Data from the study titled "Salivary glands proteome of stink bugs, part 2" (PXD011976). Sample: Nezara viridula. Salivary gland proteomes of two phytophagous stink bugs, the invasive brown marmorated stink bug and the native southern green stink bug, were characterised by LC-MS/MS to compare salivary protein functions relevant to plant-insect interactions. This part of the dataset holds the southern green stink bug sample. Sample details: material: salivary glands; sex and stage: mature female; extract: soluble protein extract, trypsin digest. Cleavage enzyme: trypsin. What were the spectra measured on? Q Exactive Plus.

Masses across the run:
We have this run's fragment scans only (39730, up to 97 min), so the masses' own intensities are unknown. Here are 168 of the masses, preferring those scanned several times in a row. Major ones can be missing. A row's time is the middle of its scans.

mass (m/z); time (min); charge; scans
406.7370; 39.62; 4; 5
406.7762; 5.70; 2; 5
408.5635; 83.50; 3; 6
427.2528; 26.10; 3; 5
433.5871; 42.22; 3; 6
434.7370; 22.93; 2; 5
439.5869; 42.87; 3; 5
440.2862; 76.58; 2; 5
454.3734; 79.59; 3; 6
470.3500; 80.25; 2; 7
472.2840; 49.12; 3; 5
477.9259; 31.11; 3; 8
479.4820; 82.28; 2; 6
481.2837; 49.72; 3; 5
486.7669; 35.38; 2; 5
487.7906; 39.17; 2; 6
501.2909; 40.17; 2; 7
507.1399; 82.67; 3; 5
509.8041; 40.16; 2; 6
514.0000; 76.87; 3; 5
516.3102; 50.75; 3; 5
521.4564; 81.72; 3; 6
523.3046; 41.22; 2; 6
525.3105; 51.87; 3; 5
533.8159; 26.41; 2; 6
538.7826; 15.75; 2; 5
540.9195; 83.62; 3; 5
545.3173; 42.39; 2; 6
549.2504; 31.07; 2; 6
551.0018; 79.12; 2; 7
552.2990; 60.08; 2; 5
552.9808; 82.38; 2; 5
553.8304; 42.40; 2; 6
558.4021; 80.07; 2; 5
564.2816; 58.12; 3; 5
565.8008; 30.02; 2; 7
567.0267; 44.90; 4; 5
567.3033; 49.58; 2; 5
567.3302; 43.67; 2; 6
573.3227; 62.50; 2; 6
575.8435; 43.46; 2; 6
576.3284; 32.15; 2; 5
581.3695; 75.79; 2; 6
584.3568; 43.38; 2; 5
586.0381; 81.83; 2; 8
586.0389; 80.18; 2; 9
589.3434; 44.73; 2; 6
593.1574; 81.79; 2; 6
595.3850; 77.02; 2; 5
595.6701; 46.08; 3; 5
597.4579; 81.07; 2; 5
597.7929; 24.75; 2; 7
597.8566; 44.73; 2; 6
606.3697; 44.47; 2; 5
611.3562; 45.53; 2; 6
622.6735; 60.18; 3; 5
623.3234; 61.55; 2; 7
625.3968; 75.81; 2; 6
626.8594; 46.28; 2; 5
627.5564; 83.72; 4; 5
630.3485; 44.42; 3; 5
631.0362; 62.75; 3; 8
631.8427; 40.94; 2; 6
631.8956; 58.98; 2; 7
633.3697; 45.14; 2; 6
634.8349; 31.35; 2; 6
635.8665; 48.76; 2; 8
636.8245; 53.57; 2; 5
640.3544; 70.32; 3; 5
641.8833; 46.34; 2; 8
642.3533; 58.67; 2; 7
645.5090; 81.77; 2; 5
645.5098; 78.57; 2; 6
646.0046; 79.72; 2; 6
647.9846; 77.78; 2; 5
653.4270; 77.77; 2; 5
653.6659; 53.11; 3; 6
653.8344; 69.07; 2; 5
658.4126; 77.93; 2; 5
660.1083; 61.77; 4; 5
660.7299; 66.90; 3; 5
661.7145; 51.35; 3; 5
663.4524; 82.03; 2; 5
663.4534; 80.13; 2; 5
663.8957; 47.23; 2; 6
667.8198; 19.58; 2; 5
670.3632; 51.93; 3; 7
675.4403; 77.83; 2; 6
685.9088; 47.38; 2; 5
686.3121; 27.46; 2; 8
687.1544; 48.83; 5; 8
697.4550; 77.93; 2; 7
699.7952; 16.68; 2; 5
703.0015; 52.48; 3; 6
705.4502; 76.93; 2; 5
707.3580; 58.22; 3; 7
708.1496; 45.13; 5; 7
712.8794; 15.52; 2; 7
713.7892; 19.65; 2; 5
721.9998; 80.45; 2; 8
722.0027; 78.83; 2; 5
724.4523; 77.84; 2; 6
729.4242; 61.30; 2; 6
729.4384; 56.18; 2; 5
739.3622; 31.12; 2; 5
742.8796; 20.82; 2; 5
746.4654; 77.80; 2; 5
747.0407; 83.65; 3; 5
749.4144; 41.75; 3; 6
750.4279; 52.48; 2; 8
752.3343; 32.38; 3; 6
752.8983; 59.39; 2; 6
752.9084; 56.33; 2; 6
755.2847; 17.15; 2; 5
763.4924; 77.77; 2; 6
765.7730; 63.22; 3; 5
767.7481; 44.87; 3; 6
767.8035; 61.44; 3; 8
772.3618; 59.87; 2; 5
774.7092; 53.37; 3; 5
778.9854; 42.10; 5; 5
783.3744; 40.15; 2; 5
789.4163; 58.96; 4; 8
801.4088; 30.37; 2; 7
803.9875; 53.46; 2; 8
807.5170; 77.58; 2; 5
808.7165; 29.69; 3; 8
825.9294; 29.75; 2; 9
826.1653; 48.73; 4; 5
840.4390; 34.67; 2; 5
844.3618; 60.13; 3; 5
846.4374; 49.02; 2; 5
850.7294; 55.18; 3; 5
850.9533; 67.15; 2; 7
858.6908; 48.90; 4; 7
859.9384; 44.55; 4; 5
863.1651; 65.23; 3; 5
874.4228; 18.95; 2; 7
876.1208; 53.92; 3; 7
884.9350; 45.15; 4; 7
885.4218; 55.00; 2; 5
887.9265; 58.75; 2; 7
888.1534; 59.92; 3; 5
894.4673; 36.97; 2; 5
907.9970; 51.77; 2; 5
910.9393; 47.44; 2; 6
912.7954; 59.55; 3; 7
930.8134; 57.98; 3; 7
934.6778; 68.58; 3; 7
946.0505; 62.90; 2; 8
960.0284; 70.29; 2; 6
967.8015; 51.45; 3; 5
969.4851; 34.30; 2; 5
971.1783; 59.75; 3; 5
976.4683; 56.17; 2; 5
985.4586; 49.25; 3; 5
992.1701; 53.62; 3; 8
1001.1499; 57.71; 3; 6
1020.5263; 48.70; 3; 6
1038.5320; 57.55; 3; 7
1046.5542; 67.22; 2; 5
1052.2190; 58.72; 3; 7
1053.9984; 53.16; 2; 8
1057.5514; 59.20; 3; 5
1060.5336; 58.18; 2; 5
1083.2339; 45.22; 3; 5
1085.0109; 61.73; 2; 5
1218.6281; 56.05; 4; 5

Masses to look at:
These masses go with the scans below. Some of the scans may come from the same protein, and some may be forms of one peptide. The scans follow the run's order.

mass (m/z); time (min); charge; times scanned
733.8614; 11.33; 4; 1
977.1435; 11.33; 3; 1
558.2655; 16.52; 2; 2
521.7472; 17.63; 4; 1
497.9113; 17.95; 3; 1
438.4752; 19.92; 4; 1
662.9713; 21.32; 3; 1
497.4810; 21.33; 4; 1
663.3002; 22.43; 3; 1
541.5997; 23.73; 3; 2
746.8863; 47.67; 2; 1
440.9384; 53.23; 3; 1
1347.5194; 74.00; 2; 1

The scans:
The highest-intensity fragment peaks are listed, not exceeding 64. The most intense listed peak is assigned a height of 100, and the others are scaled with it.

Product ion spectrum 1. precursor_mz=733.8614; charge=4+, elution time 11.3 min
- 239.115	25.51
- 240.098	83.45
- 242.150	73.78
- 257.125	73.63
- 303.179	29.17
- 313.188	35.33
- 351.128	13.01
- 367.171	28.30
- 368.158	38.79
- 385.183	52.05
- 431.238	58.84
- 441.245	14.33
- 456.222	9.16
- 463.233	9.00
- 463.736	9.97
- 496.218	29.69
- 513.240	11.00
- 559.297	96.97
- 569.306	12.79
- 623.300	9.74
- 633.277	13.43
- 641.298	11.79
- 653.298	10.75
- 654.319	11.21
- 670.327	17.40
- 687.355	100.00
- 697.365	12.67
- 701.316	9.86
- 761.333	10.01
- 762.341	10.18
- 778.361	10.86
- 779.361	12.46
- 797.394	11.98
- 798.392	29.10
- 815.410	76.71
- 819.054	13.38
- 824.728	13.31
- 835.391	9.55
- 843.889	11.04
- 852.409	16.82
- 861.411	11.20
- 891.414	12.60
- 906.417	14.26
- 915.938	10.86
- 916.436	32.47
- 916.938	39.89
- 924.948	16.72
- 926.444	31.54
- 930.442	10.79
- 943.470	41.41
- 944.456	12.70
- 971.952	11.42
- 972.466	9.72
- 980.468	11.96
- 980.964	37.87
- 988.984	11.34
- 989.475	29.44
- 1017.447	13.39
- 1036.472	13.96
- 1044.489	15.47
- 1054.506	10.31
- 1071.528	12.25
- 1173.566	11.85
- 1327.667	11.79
Top candidate: AAVAQQQQQQQQQHQQQQQQQQQR at M+3 [0.98]
Annotated peaks:
242.15: b3
257.13: int. QQ
303.18: y2
313.19: b4
385.18: int. QQQ
431.24: y3
441.25: b5
456.22: int. AQQQ
513.24: int. QQQQ
559.30: y4
569.31: b6
670.33: y5-NH3
687.36: y5
697.37: b7
798.39: y6-NH3
815.41: y6
852.41: y13-NH3++
916.44: y14-NH3++
916.94: y14-NH3++ iso1
924.95: y14++
926.44: y7-NH3
943.47: y7
980.47: y15-NH3++
980.96: y15-NH3++ iso1
988.98: y15++
1044.49: y16-NH3++
1054.51: y8-NH3
1071.53: y8
1327.67: y10

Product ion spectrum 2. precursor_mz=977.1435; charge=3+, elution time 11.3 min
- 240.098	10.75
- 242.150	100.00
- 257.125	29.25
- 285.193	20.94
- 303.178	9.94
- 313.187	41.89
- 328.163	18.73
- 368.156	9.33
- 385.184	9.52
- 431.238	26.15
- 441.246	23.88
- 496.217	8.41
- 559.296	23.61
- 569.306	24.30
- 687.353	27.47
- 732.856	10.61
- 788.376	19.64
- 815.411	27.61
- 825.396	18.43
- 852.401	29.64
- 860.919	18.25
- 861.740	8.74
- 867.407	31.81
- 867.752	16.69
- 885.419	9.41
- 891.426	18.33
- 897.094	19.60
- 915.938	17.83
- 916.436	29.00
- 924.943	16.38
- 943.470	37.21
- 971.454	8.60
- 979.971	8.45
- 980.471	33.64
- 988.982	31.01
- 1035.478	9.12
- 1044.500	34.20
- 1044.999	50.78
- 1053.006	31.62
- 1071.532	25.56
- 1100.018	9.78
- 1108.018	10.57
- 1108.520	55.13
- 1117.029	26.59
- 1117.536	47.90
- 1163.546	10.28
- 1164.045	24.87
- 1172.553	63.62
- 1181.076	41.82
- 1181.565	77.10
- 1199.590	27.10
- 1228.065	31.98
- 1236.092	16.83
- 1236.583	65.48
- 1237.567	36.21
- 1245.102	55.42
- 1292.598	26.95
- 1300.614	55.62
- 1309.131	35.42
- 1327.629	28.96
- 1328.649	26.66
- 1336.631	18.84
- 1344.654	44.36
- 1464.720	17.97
Top candidate: AAVAQQQQQQQQQHQQQQQQQQQR [0.99]
Annotated peaks:
242.15: b3
257.13: int. QQ
285.19: a4
303.18: y2
313.19: b4
328.16: int. AQQ
385.18: int. QQQ
431.24: y3
441.25: b5
559.30: y4
569.31: b6
687.35: y5
732.86: y11++
788.38: y12-NH3++
815.41: y6
852.40: y13-NH3++
860.92: y13++
916.44: y14-NH3++
924.94: y14++
943.47: y7
980.47: y15-NH3++
988.98: y15++
1044.50: y16-NH3++
1045.00: y16-NH3++ iso1
1053.01: y16++
1071.53: y8
1108.52: y17-NH3++
1117.03: y17++
1117.54: y17++ iso1
1172.55: y18-NH3++
1181.08: y18++
1199.59: y9
1236.58: y19-NH3++
1245.10: y19++
1300.61: y20-NH3++
1309.13: y20++
1344.65: y21++
1464.72: y11

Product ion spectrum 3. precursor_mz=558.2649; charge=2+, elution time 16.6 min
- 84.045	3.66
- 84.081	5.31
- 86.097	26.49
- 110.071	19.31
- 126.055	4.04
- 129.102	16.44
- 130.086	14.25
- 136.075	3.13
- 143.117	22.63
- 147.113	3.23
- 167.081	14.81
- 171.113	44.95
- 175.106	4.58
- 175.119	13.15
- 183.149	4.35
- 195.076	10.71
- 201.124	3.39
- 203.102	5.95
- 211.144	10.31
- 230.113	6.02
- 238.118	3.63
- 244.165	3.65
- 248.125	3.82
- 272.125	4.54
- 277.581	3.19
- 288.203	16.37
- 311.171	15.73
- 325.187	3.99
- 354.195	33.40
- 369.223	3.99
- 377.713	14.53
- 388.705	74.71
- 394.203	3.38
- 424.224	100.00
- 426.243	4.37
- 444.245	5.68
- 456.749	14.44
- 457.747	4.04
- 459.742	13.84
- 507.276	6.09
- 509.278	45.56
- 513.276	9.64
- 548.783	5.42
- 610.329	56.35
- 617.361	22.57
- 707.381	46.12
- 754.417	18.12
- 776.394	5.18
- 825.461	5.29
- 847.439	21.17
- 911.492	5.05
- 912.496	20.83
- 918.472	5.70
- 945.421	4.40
Top candidate: unidentified

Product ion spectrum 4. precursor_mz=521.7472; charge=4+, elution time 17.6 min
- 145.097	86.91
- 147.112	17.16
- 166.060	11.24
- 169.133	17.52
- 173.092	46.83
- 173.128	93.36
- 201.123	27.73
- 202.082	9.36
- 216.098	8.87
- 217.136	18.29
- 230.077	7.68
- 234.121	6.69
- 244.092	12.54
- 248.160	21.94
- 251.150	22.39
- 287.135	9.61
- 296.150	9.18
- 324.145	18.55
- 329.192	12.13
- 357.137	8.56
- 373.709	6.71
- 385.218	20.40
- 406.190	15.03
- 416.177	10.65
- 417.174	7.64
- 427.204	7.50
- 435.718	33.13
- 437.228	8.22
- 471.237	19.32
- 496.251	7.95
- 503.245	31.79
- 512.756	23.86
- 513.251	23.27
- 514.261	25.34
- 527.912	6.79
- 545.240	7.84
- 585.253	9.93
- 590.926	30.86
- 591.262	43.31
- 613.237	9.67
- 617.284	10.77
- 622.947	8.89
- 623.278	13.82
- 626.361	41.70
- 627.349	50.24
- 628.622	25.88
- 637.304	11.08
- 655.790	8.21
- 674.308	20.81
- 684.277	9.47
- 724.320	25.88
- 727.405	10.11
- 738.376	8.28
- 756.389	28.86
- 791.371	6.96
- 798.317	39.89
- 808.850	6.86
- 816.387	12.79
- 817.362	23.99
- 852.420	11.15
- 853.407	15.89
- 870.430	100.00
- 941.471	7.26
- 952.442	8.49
Top candidate: SLIHWHEGQANHGNPSGDK [0.99]
Annotated peaks:
147.11: y1
173.13: a2
201.12: b2
357.14: int. PSGD
406.19: y4
437.23: int. IHW
503.25: y5
527.91: b14+++
545.24: y15+++
590.93: y16+++
591.26: y12++
617.28: y6
628.62: y17+++
637.30: b11++
655.79: y13++
674.31: y7
724.32: y14++
756.39: b6-H2O
791.37: b14++
808.85: y15-NH3++
817.36: y15++

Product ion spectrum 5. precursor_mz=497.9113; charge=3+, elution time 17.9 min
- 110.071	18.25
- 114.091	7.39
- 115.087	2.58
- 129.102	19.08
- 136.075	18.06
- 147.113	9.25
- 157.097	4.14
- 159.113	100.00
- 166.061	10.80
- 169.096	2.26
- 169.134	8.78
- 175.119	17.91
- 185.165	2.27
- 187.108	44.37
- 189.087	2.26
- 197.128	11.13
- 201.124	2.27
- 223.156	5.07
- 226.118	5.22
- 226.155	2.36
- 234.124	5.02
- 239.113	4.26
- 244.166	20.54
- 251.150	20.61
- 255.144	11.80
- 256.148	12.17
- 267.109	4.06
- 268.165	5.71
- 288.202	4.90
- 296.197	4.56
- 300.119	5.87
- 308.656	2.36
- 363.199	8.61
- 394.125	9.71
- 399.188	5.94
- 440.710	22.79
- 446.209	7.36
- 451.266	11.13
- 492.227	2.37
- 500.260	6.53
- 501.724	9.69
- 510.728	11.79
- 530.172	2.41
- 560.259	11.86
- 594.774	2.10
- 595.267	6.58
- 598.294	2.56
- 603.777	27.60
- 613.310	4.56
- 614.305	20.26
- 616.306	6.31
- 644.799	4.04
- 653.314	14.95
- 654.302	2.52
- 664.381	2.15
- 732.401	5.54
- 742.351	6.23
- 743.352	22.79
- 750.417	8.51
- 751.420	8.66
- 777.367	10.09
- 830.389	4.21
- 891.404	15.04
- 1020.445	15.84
Top candidate: SVVSVENYNHSTR [0.99]
Annotated peaks:
110.07: imm H
136.08: imm Y
159.11: a2
169.10: b2-H2O
175.12: y1
187.11: b2
189.09: int. ST
268.17: b3-H2O
363.20: y3
446.21: y7++
492.23: precursor-NH3+++
500.26: y4
501.72: y8-H2O++
510.73: y8++
560.26: y9++
594.77: y10-H2O++
595.27: y10-NH3++
603.78: y10++
614.31: y5
644.80: y11-NH3++
653.31: y11++
777.37: y6
891.40: y7
1020.45: y8

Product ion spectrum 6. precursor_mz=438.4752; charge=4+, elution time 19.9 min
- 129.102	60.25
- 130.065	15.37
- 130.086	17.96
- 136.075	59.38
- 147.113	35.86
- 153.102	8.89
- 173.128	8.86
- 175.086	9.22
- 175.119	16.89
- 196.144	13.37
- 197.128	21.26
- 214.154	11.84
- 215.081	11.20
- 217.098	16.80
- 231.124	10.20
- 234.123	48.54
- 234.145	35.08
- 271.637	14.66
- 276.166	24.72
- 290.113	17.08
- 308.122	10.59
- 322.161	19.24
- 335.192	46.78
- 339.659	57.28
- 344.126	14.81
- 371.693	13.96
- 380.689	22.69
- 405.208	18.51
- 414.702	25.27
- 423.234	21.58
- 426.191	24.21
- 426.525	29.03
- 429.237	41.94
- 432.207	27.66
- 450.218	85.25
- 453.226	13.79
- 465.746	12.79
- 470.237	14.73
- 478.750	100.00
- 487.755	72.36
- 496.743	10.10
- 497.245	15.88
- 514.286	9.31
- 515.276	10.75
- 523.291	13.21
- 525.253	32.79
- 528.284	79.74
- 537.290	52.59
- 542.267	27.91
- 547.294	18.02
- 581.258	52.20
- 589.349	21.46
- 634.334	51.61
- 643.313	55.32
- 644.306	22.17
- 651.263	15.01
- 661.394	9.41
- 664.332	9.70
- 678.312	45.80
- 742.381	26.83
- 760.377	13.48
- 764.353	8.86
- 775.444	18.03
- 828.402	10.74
Top candidate: KHIEDHLTVPMDTSK [0.99]
Annotated peaks:
129.10: y1-H2O
130.09: y1-NH3
147.11: y1
197.13: int. VP
217.10: y4-NH3++
234.15: y2
335.19: y3
339.66: y6++
344.13: int. PMD
380.69: b6++
432.21: y4-H2O
450.22: y4
478.75: b8-H2O++
487.76: b8++
528.28: b9-H2O++
537.29: b9++
581.26: y5
678.31: y6
760.38: b6

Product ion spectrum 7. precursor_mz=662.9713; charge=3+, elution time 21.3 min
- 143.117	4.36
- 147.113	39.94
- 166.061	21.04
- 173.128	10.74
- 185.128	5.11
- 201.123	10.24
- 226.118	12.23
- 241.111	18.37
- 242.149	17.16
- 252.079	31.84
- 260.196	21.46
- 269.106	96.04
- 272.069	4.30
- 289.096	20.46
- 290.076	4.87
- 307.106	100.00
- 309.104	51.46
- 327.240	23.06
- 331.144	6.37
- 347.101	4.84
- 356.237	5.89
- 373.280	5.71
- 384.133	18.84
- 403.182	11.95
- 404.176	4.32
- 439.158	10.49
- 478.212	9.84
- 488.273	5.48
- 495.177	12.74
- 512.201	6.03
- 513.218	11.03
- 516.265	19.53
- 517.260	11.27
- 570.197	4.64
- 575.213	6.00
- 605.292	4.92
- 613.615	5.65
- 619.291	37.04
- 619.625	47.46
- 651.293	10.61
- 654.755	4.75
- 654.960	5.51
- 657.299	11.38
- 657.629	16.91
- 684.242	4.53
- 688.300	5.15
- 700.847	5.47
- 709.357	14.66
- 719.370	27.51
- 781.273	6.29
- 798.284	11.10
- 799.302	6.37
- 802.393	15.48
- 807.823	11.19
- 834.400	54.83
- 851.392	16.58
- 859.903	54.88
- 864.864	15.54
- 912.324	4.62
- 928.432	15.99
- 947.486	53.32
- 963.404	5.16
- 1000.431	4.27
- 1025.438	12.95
Top candidate: MHDADNNNKLDGC[Carbamidomethyl]ELIK [0.99]
Annotated peaks:
147.11: y1
241.11: a2
260.20: y2
269.11: b2
347.10: int. GC[Carbamidomethyl]E
373.28: y3
384.13: b3
439.16: int. HDAD
512.20: b9-NH3++
570.20: b5
619.29: y16+++
619.63: y16+++ iso1
657.30: precursor-NH3+++
657.63: precursor-NH3+++ iso1
684.24: b6
700.85: y12-NH3++
709.36: y12++
719.37: y6
798.28: b7
799.30: b14-NH3++
802.39: y14++
807.82: b14++
834.40: y7
851.39: y15-NH3++
859.90: y15++
912.32: b8
928.43: y16++
947.49: y8

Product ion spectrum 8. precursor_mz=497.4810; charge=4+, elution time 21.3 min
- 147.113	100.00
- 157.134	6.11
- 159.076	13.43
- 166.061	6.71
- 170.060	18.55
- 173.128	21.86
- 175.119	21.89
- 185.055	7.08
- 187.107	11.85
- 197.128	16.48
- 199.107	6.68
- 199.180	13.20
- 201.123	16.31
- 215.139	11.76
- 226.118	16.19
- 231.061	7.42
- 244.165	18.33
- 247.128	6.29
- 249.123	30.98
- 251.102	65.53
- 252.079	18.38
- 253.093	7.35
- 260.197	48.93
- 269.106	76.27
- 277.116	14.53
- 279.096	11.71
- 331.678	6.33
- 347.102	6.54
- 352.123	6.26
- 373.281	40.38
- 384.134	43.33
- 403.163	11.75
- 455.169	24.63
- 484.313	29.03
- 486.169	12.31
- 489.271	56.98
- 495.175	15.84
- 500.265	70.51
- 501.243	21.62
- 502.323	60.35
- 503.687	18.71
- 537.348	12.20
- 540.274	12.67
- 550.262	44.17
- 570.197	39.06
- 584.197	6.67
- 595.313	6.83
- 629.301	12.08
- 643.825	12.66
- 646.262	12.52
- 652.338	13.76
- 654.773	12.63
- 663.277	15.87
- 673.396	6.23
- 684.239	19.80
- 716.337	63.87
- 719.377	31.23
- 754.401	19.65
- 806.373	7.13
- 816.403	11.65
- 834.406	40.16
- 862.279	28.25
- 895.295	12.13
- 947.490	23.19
Same neutral mass as scan 7, at another charge and at about the same time. Recurring here: scan 7's b5, b6, y1, y2, y3, y6, y7 and y8.
Top candidate: MHDADNNNKLDGC[Carbamidomethyl]ELIK [0.99]
Annotated peaks:
147.11: y1
253.09: int. HD
260.20: y2
269.11: b2
331.68: y5++
347.10: int. GC[Carbamidomethyl]E
373.28: y3
384.13: b3
403.16: int. C[Carbamidomethyl]EL
455.17: b4
484.31: y4-H2O
502.32: y4
570.20: b5
595.31: y10++
643.83: y11-NH3++
652.34: y11++
654.77: b12-NH3++
663.28: b12++
684.24: b6
719.38: y6
816.40: y7-H2O
834.41: y7
895.30: b8-NH3
947.49: y8

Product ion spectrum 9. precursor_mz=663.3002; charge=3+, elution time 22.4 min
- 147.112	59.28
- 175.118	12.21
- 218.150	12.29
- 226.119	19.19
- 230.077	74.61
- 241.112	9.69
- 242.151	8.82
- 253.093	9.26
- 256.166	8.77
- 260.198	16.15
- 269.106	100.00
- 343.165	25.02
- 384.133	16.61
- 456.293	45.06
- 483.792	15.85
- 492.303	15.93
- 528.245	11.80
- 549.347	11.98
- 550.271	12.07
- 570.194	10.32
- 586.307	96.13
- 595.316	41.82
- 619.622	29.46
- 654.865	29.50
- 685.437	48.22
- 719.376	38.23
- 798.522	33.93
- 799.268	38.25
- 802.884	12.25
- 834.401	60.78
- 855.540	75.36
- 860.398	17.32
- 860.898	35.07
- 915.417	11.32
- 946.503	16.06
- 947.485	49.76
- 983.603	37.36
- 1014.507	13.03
Relative to scan 8, the neutral mass is about 0.98 Da heavier. The peaks in common include that scan's b3, b5, y1, y2, y6, y7, y8 and y10++.
Top candidate: MHDADNN[Deamidated]NKLDGC[Carbamidomethyl]ELIK [0.90]; or MHDADN[Deamidated]NNKLDGC[Carbamidomethyl]ELIK [0.10]
The doubt is over which residue is modified.
Annotated peaks for the first candidate:
147.11: y1
230.08: int. DN
241.11: a2
253.09: int. HD
260.20: y2
269.11: b2
384.13: b3
570.19: b5
586.31: y10-H2O++
595.32: y10++
619.62: y16+++
719.38: y6
799.27: b7
802.88: y14++
834.40: y7
860.40: y15++
860.90: y15++ iso1
947.49: y8

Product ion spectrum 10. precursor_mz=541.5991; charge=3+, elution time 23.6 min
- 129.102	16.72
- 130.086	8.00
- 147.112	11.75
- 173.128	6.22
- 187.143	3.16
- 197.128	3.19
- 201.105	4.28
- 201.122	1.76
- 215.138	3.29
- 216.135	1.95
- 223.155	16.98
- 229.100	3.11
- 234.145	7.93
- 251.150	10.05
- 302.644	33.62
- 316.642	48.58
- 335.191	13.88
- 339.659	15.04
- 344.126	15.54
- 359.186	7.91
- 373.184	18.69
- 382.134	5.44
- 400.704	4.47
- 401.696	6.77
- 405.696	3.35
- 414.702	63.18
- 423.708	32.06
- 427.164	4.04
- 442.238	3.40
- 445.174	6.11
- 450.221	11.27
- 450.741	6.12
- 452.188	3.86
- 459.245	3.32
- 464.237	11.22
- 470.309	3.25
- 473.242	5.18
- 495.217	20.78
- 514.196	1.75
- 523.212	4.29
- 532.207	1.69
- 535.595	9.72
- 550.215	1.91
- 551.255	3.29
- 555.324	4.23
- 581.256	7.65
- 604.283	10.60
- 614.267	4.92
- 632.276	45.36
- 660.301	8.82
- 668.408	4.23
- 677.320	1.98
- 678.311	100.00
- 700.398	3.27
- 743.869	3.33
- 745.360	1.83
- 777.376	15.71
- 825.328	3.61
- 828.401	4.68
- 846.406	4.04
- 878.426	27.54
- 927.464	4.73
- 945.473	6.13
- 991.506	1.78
Against scan 6, the neutral mass is about 128.10 Da lighter. Recurring here: scan 6's y1, y2, y3, y4, y5, y6 and y6++. Shifted by that mass, divided by the ion's charge: that scan's b6 to 632.28 (b5 here), b6++ to 316.64 (b5++ here), b8++ to 423.71 (b7++ here), b9++ to 473.24 (b8++ here).
Top candidate: HIEDHLTVPMDTSK [0.99]
Annotated peaks:
129.10: y1-H2O
130.09: y1-NH3
147.11: y1
173.13: int. TV-CO
187.14: int. LT-CO
197.13: int. VP
201.11: int. PM-CO
201.12: int. TV
215.14: int. LT
216.14: y2-H2O
223.16: a2
229.10: int. PM
234.15: y2
251.15: b2
316.64: b5++
335.19: y3
339.66: y6++
344.13: int. PMD
373.18: b6++
382.13: int. EDH
414.70: b7-H2O++
423.71: b7++
445.17: int. PMDT
450.22: y4
464.24: b8-H2O++
473.24: b8++
495.22: b4
532.21: int. PMDTS
535.60: precursor-H2O+++
581.26: y5
604.28: a5
614.27: b5-H2O
632.28: b5
660.30: y6-H2O
678.31: y6
745.36: b6
777.38: y7
828.40: b7-H2O
846.41: b7
878.43: y8
927.46: b8-H2O
945.47: b8
991.51: y9

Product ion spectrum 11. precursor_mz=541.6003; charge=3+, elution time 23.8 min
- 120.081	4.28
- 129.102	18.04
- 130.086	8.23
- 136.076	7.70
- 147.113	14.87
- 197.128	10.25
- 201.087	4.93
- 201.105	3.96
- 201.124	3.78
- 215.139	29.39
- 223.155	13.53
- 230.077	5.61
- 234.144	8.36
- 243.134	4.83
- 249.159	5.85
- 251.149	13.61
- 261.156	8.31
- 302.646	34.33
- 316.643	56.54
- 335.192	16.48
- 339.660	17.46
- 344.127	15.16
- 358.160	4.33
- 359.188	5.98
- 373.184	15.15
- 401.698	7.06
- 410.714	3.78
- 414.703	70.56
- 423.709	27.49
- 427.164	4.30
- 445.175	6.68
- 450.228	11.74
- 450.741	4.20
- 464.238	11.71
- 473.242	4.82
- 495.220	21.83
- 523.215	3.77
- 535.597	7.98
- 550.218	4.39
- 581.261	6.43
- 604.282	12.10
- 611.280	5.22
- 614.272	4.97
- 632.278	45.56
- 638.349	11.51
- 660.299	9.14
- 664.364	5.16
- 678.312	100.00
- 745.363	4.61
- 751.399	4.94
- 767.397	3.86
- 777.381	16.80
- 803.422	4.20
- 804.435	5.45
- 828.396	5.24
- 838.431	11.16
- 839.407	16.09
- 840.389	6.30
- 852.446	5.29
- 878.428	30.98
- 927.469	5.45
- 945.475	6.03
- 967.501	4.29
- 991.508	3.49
The same precursor as scan 10 and at about the same time. Recurring here: that scan's y2, y3, y5, y6, y6++, y7, y8 and y9.
Top candidate: HIEDHLTVPMDTSK [0.99]
Annotated peaks:
129.10: y1-H2O
130.09: y1-NH3
147.11: y1
197.13: int. VP
201.12: int. TV
215.14: int. LT
223.16: a2
234.14: y2
243.13: int. IE
251.15: b2
316.64: b5++
335.19: y3
339.66: y6++
344.13: int. PMD
358.16: int. IED
373.18: b6++
414.70: b7-H2O++
423.71: b7++
445.18: int. PMDT
464.24: b8-H2O++
473.24: b8++
495.22: b4
535.60: precursor-H2O+++
581.26: y5
604.28: a5
614.27: b5-H2O
632.28: b5
660.30: y6-H2O
678.31: y6
745.36: b6
777.38: y7
828.40: b7-H2O
878.43: y8
927.47: b8-H2O
945.48: b8
991.51: y9

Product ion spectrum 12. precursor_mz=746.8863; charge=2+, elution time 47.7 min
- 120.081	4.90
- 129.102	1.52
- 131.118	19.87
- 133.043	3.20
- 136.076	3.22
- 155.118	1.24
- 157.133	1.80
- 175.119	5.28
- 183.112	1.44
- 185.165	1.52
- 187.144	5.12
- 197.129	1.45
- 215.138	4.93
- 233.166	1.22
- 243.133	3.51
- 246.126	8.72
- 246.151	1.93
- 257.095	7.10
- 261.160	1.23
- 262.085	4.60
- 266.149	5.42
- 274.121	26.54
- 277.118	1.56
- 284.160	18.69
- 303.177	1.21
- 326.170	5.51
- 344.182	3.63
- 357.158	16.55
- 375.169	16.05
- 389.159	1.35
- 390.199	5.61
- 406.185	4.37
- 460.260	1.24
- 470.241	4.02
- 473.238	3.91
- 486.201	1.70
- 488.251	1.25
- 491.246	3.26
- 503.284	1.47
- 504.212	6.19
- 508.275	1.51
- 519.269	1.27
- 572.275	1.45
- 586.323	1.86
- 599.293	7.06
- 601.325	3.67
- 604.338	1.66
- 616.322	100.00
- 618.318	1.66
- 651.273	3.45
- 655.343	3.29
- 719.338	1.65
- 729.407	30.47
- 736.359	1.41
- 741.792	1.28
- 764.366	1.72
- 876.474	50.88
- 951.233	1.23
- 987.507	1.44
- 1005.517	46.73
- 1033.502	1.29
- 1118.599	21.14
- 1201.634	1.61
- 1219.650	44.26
Top candidate: LC[Carbamidomethyl]TLEFIPIC[Carbamidomethyl]AR [0.99]
Annotated peaks:
120.08: imm F
133.04: imm C(cam)
175.12: y1
187.14: int. TL-CO
197.13: int. TL-H2O
215.14: int. TL
233.17: int. FI-CO
243.13: int. LE
246.13: a2
261.16: int. FI
262.09: int. C[Carbamidomethyl]T
274.12: b2
277.12: int. EF
326.17: int. TLE-H2O
344.18: int. TLE
357.16: b3-H2O
375.17: b3
389.16: y3-NH3
390.20: int. LEF
406.19: y3
460.26: a4
470.24: b4-H2O
488.25: b4
491.25: int. TLEF
503.28: int. LEFI
504.21: int. C[Carbamidomethyl]TLE
519.27: y4
601.33: y10-H2O++
616.32: y5
729.41: y6
764.37: b6
876.47: y7
987.51: y8-H2O
1005.52: y8
1118.60: y9
1201.63: y10-H2O
1219.65: y10

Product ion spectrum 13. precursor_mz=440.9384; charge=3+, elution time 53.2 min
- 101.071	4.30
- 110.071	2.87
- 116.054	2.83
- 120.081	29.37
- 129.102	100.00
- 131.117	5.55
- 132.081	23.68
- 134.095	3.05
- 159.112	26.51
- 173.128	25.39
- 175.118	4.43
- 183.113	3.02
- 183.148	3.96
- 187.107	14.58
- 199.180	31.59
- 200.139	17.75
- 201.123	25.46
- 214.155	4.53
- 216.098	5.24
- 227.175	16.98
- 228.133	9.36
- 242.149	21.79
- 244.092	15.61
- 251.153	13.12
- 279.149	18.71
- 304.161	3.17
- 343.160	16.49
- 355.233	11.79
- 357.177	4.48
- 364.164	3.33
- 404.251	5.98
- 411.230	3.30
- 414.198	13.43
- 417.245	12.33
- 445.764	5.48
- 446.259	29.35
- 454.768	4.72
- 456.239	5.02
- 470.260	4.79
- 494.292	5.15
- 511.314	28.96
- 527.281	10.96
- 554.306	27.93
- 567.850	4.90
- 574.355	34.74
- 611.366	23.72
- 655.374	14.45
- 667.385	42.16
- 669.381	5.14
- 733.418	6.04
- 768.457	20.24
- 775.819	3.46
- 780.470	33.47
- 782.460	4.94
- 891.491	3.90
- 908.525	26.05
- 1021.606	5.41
Top candidate: VSLLQILHLER [0.99]
Annotated peaks:
101.07: imm Q
110.07: imm H
159.11: a2
175.12: y1
187.11: b2
304.16: y2
355.23: int. LLQ
417.25: y3
445.76: y7-H2O++
446.26: y7-NH3++
454.77: y7++
511.31: y8++
554.31: y4
567.85: y9++
611.37: y10++
667.39: y5
780.47: y6
891.49: y7-NH3
908.53: y7
1021.61: y8

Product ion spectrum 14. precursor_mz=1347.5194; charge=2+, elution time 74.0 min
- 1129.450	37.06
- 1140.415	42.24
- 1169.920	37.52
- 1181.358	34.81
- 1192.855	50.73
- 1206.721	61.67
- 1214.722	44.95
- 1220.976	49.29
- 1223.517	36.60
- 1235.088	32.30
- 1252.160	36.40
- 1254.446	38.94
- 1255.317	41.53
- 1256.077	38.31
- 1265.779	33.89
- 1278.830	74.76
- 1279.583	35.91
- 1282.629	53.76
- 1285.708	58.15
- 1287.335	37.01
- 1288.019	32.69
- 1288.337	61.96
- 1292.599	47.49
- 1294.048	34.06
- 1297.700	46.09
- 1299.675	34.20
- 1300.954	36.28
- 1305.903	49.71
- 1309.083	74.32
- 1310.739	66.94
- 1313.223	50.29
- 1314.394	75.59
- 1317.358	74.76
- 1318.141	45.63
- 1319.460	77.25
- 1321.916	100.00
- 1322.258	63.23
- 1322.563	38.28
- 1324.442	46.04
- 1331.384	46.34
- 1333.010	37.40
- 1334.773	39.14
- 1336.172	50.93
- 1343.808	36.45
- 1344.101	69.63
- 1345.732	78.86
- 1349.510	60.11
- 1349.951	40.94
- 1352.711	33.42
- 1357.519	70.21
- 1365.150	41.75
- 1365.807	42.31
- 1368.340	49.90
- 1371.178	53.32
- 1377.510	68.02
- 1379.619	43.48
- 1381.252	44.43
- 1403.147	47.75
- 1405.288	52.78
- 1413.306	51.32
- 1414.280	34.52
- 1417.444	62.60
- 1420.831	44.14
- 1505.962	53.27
Top candidate: not identified

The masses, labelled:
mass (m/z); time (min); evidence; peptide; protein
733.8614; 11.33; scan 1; AAVAQQQQQQQQQHQQQQQQQQQR at M+3; EF-hand domain-containing protein (A0A9P0HF74)
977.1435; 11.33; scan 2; AAVAQQQQQQQQQHQQQQQQQQQR; EF-hand domain-containing protein (A0A9P0HF74)
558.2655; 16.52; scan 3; unknown; -
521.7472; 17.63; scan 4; SLIHWHEGQANHGNPSGDK; EF-hand domain-containing protein (A0A9P0HF74)
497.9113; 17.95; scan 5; SVVSVENYNHSTR; Band 7 domain-containing protein (A0A9P0MQ01)
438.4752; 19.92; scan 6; KHIEDHLTVPMDTSK; EF-hand domain-containing protein (A0A9P0HF74)
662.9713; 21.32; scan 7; MHDADNNNKLDGC[Carbamidomethyl]ELIK; EF-hand domain-containing protein (A0A9P0HF74)
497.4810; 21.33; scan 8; MHDADNNNKLDGC[Carbamidomethyl]ELIK; EF-hand domain-containing protein (A0A9P0HF74)
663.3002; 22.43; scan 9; MHDADNN[Deamidated]NKLDGC[Carbamidomethyl]ELIK (site uncertain); EF-hand domain-containing protein (A0A9P0HF74)
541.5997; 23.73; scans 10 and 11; HIEDHLTVPMDTSK; EF-hand domain-containing protein (A0A9P0HF74)
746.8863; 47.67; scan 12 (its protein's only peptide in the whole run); LC[Carbamidomethyl]TLEFIPIC[Carbamidomethyl]AR; Uncharacterized protein (A0A9P0MX86) (rests on one peptide)
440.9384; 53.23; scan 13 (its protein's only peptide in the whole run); VSLLQILHLER; RAD50-interacting protein 1 (A0A9P0E4T1) (rests on one peptide)
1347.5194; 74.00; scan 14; unknown; -

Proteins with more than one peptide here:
- Scans 1, 2, 4, 6, 7, 8, 9, 10 and 11: 5 peptides of EF-hand domain-containing protein (NEZAVI_LOCUS10357, A0A9P0HF74). These scans cover residues 306-320, 333-368 and 406-429 of its 430 residues.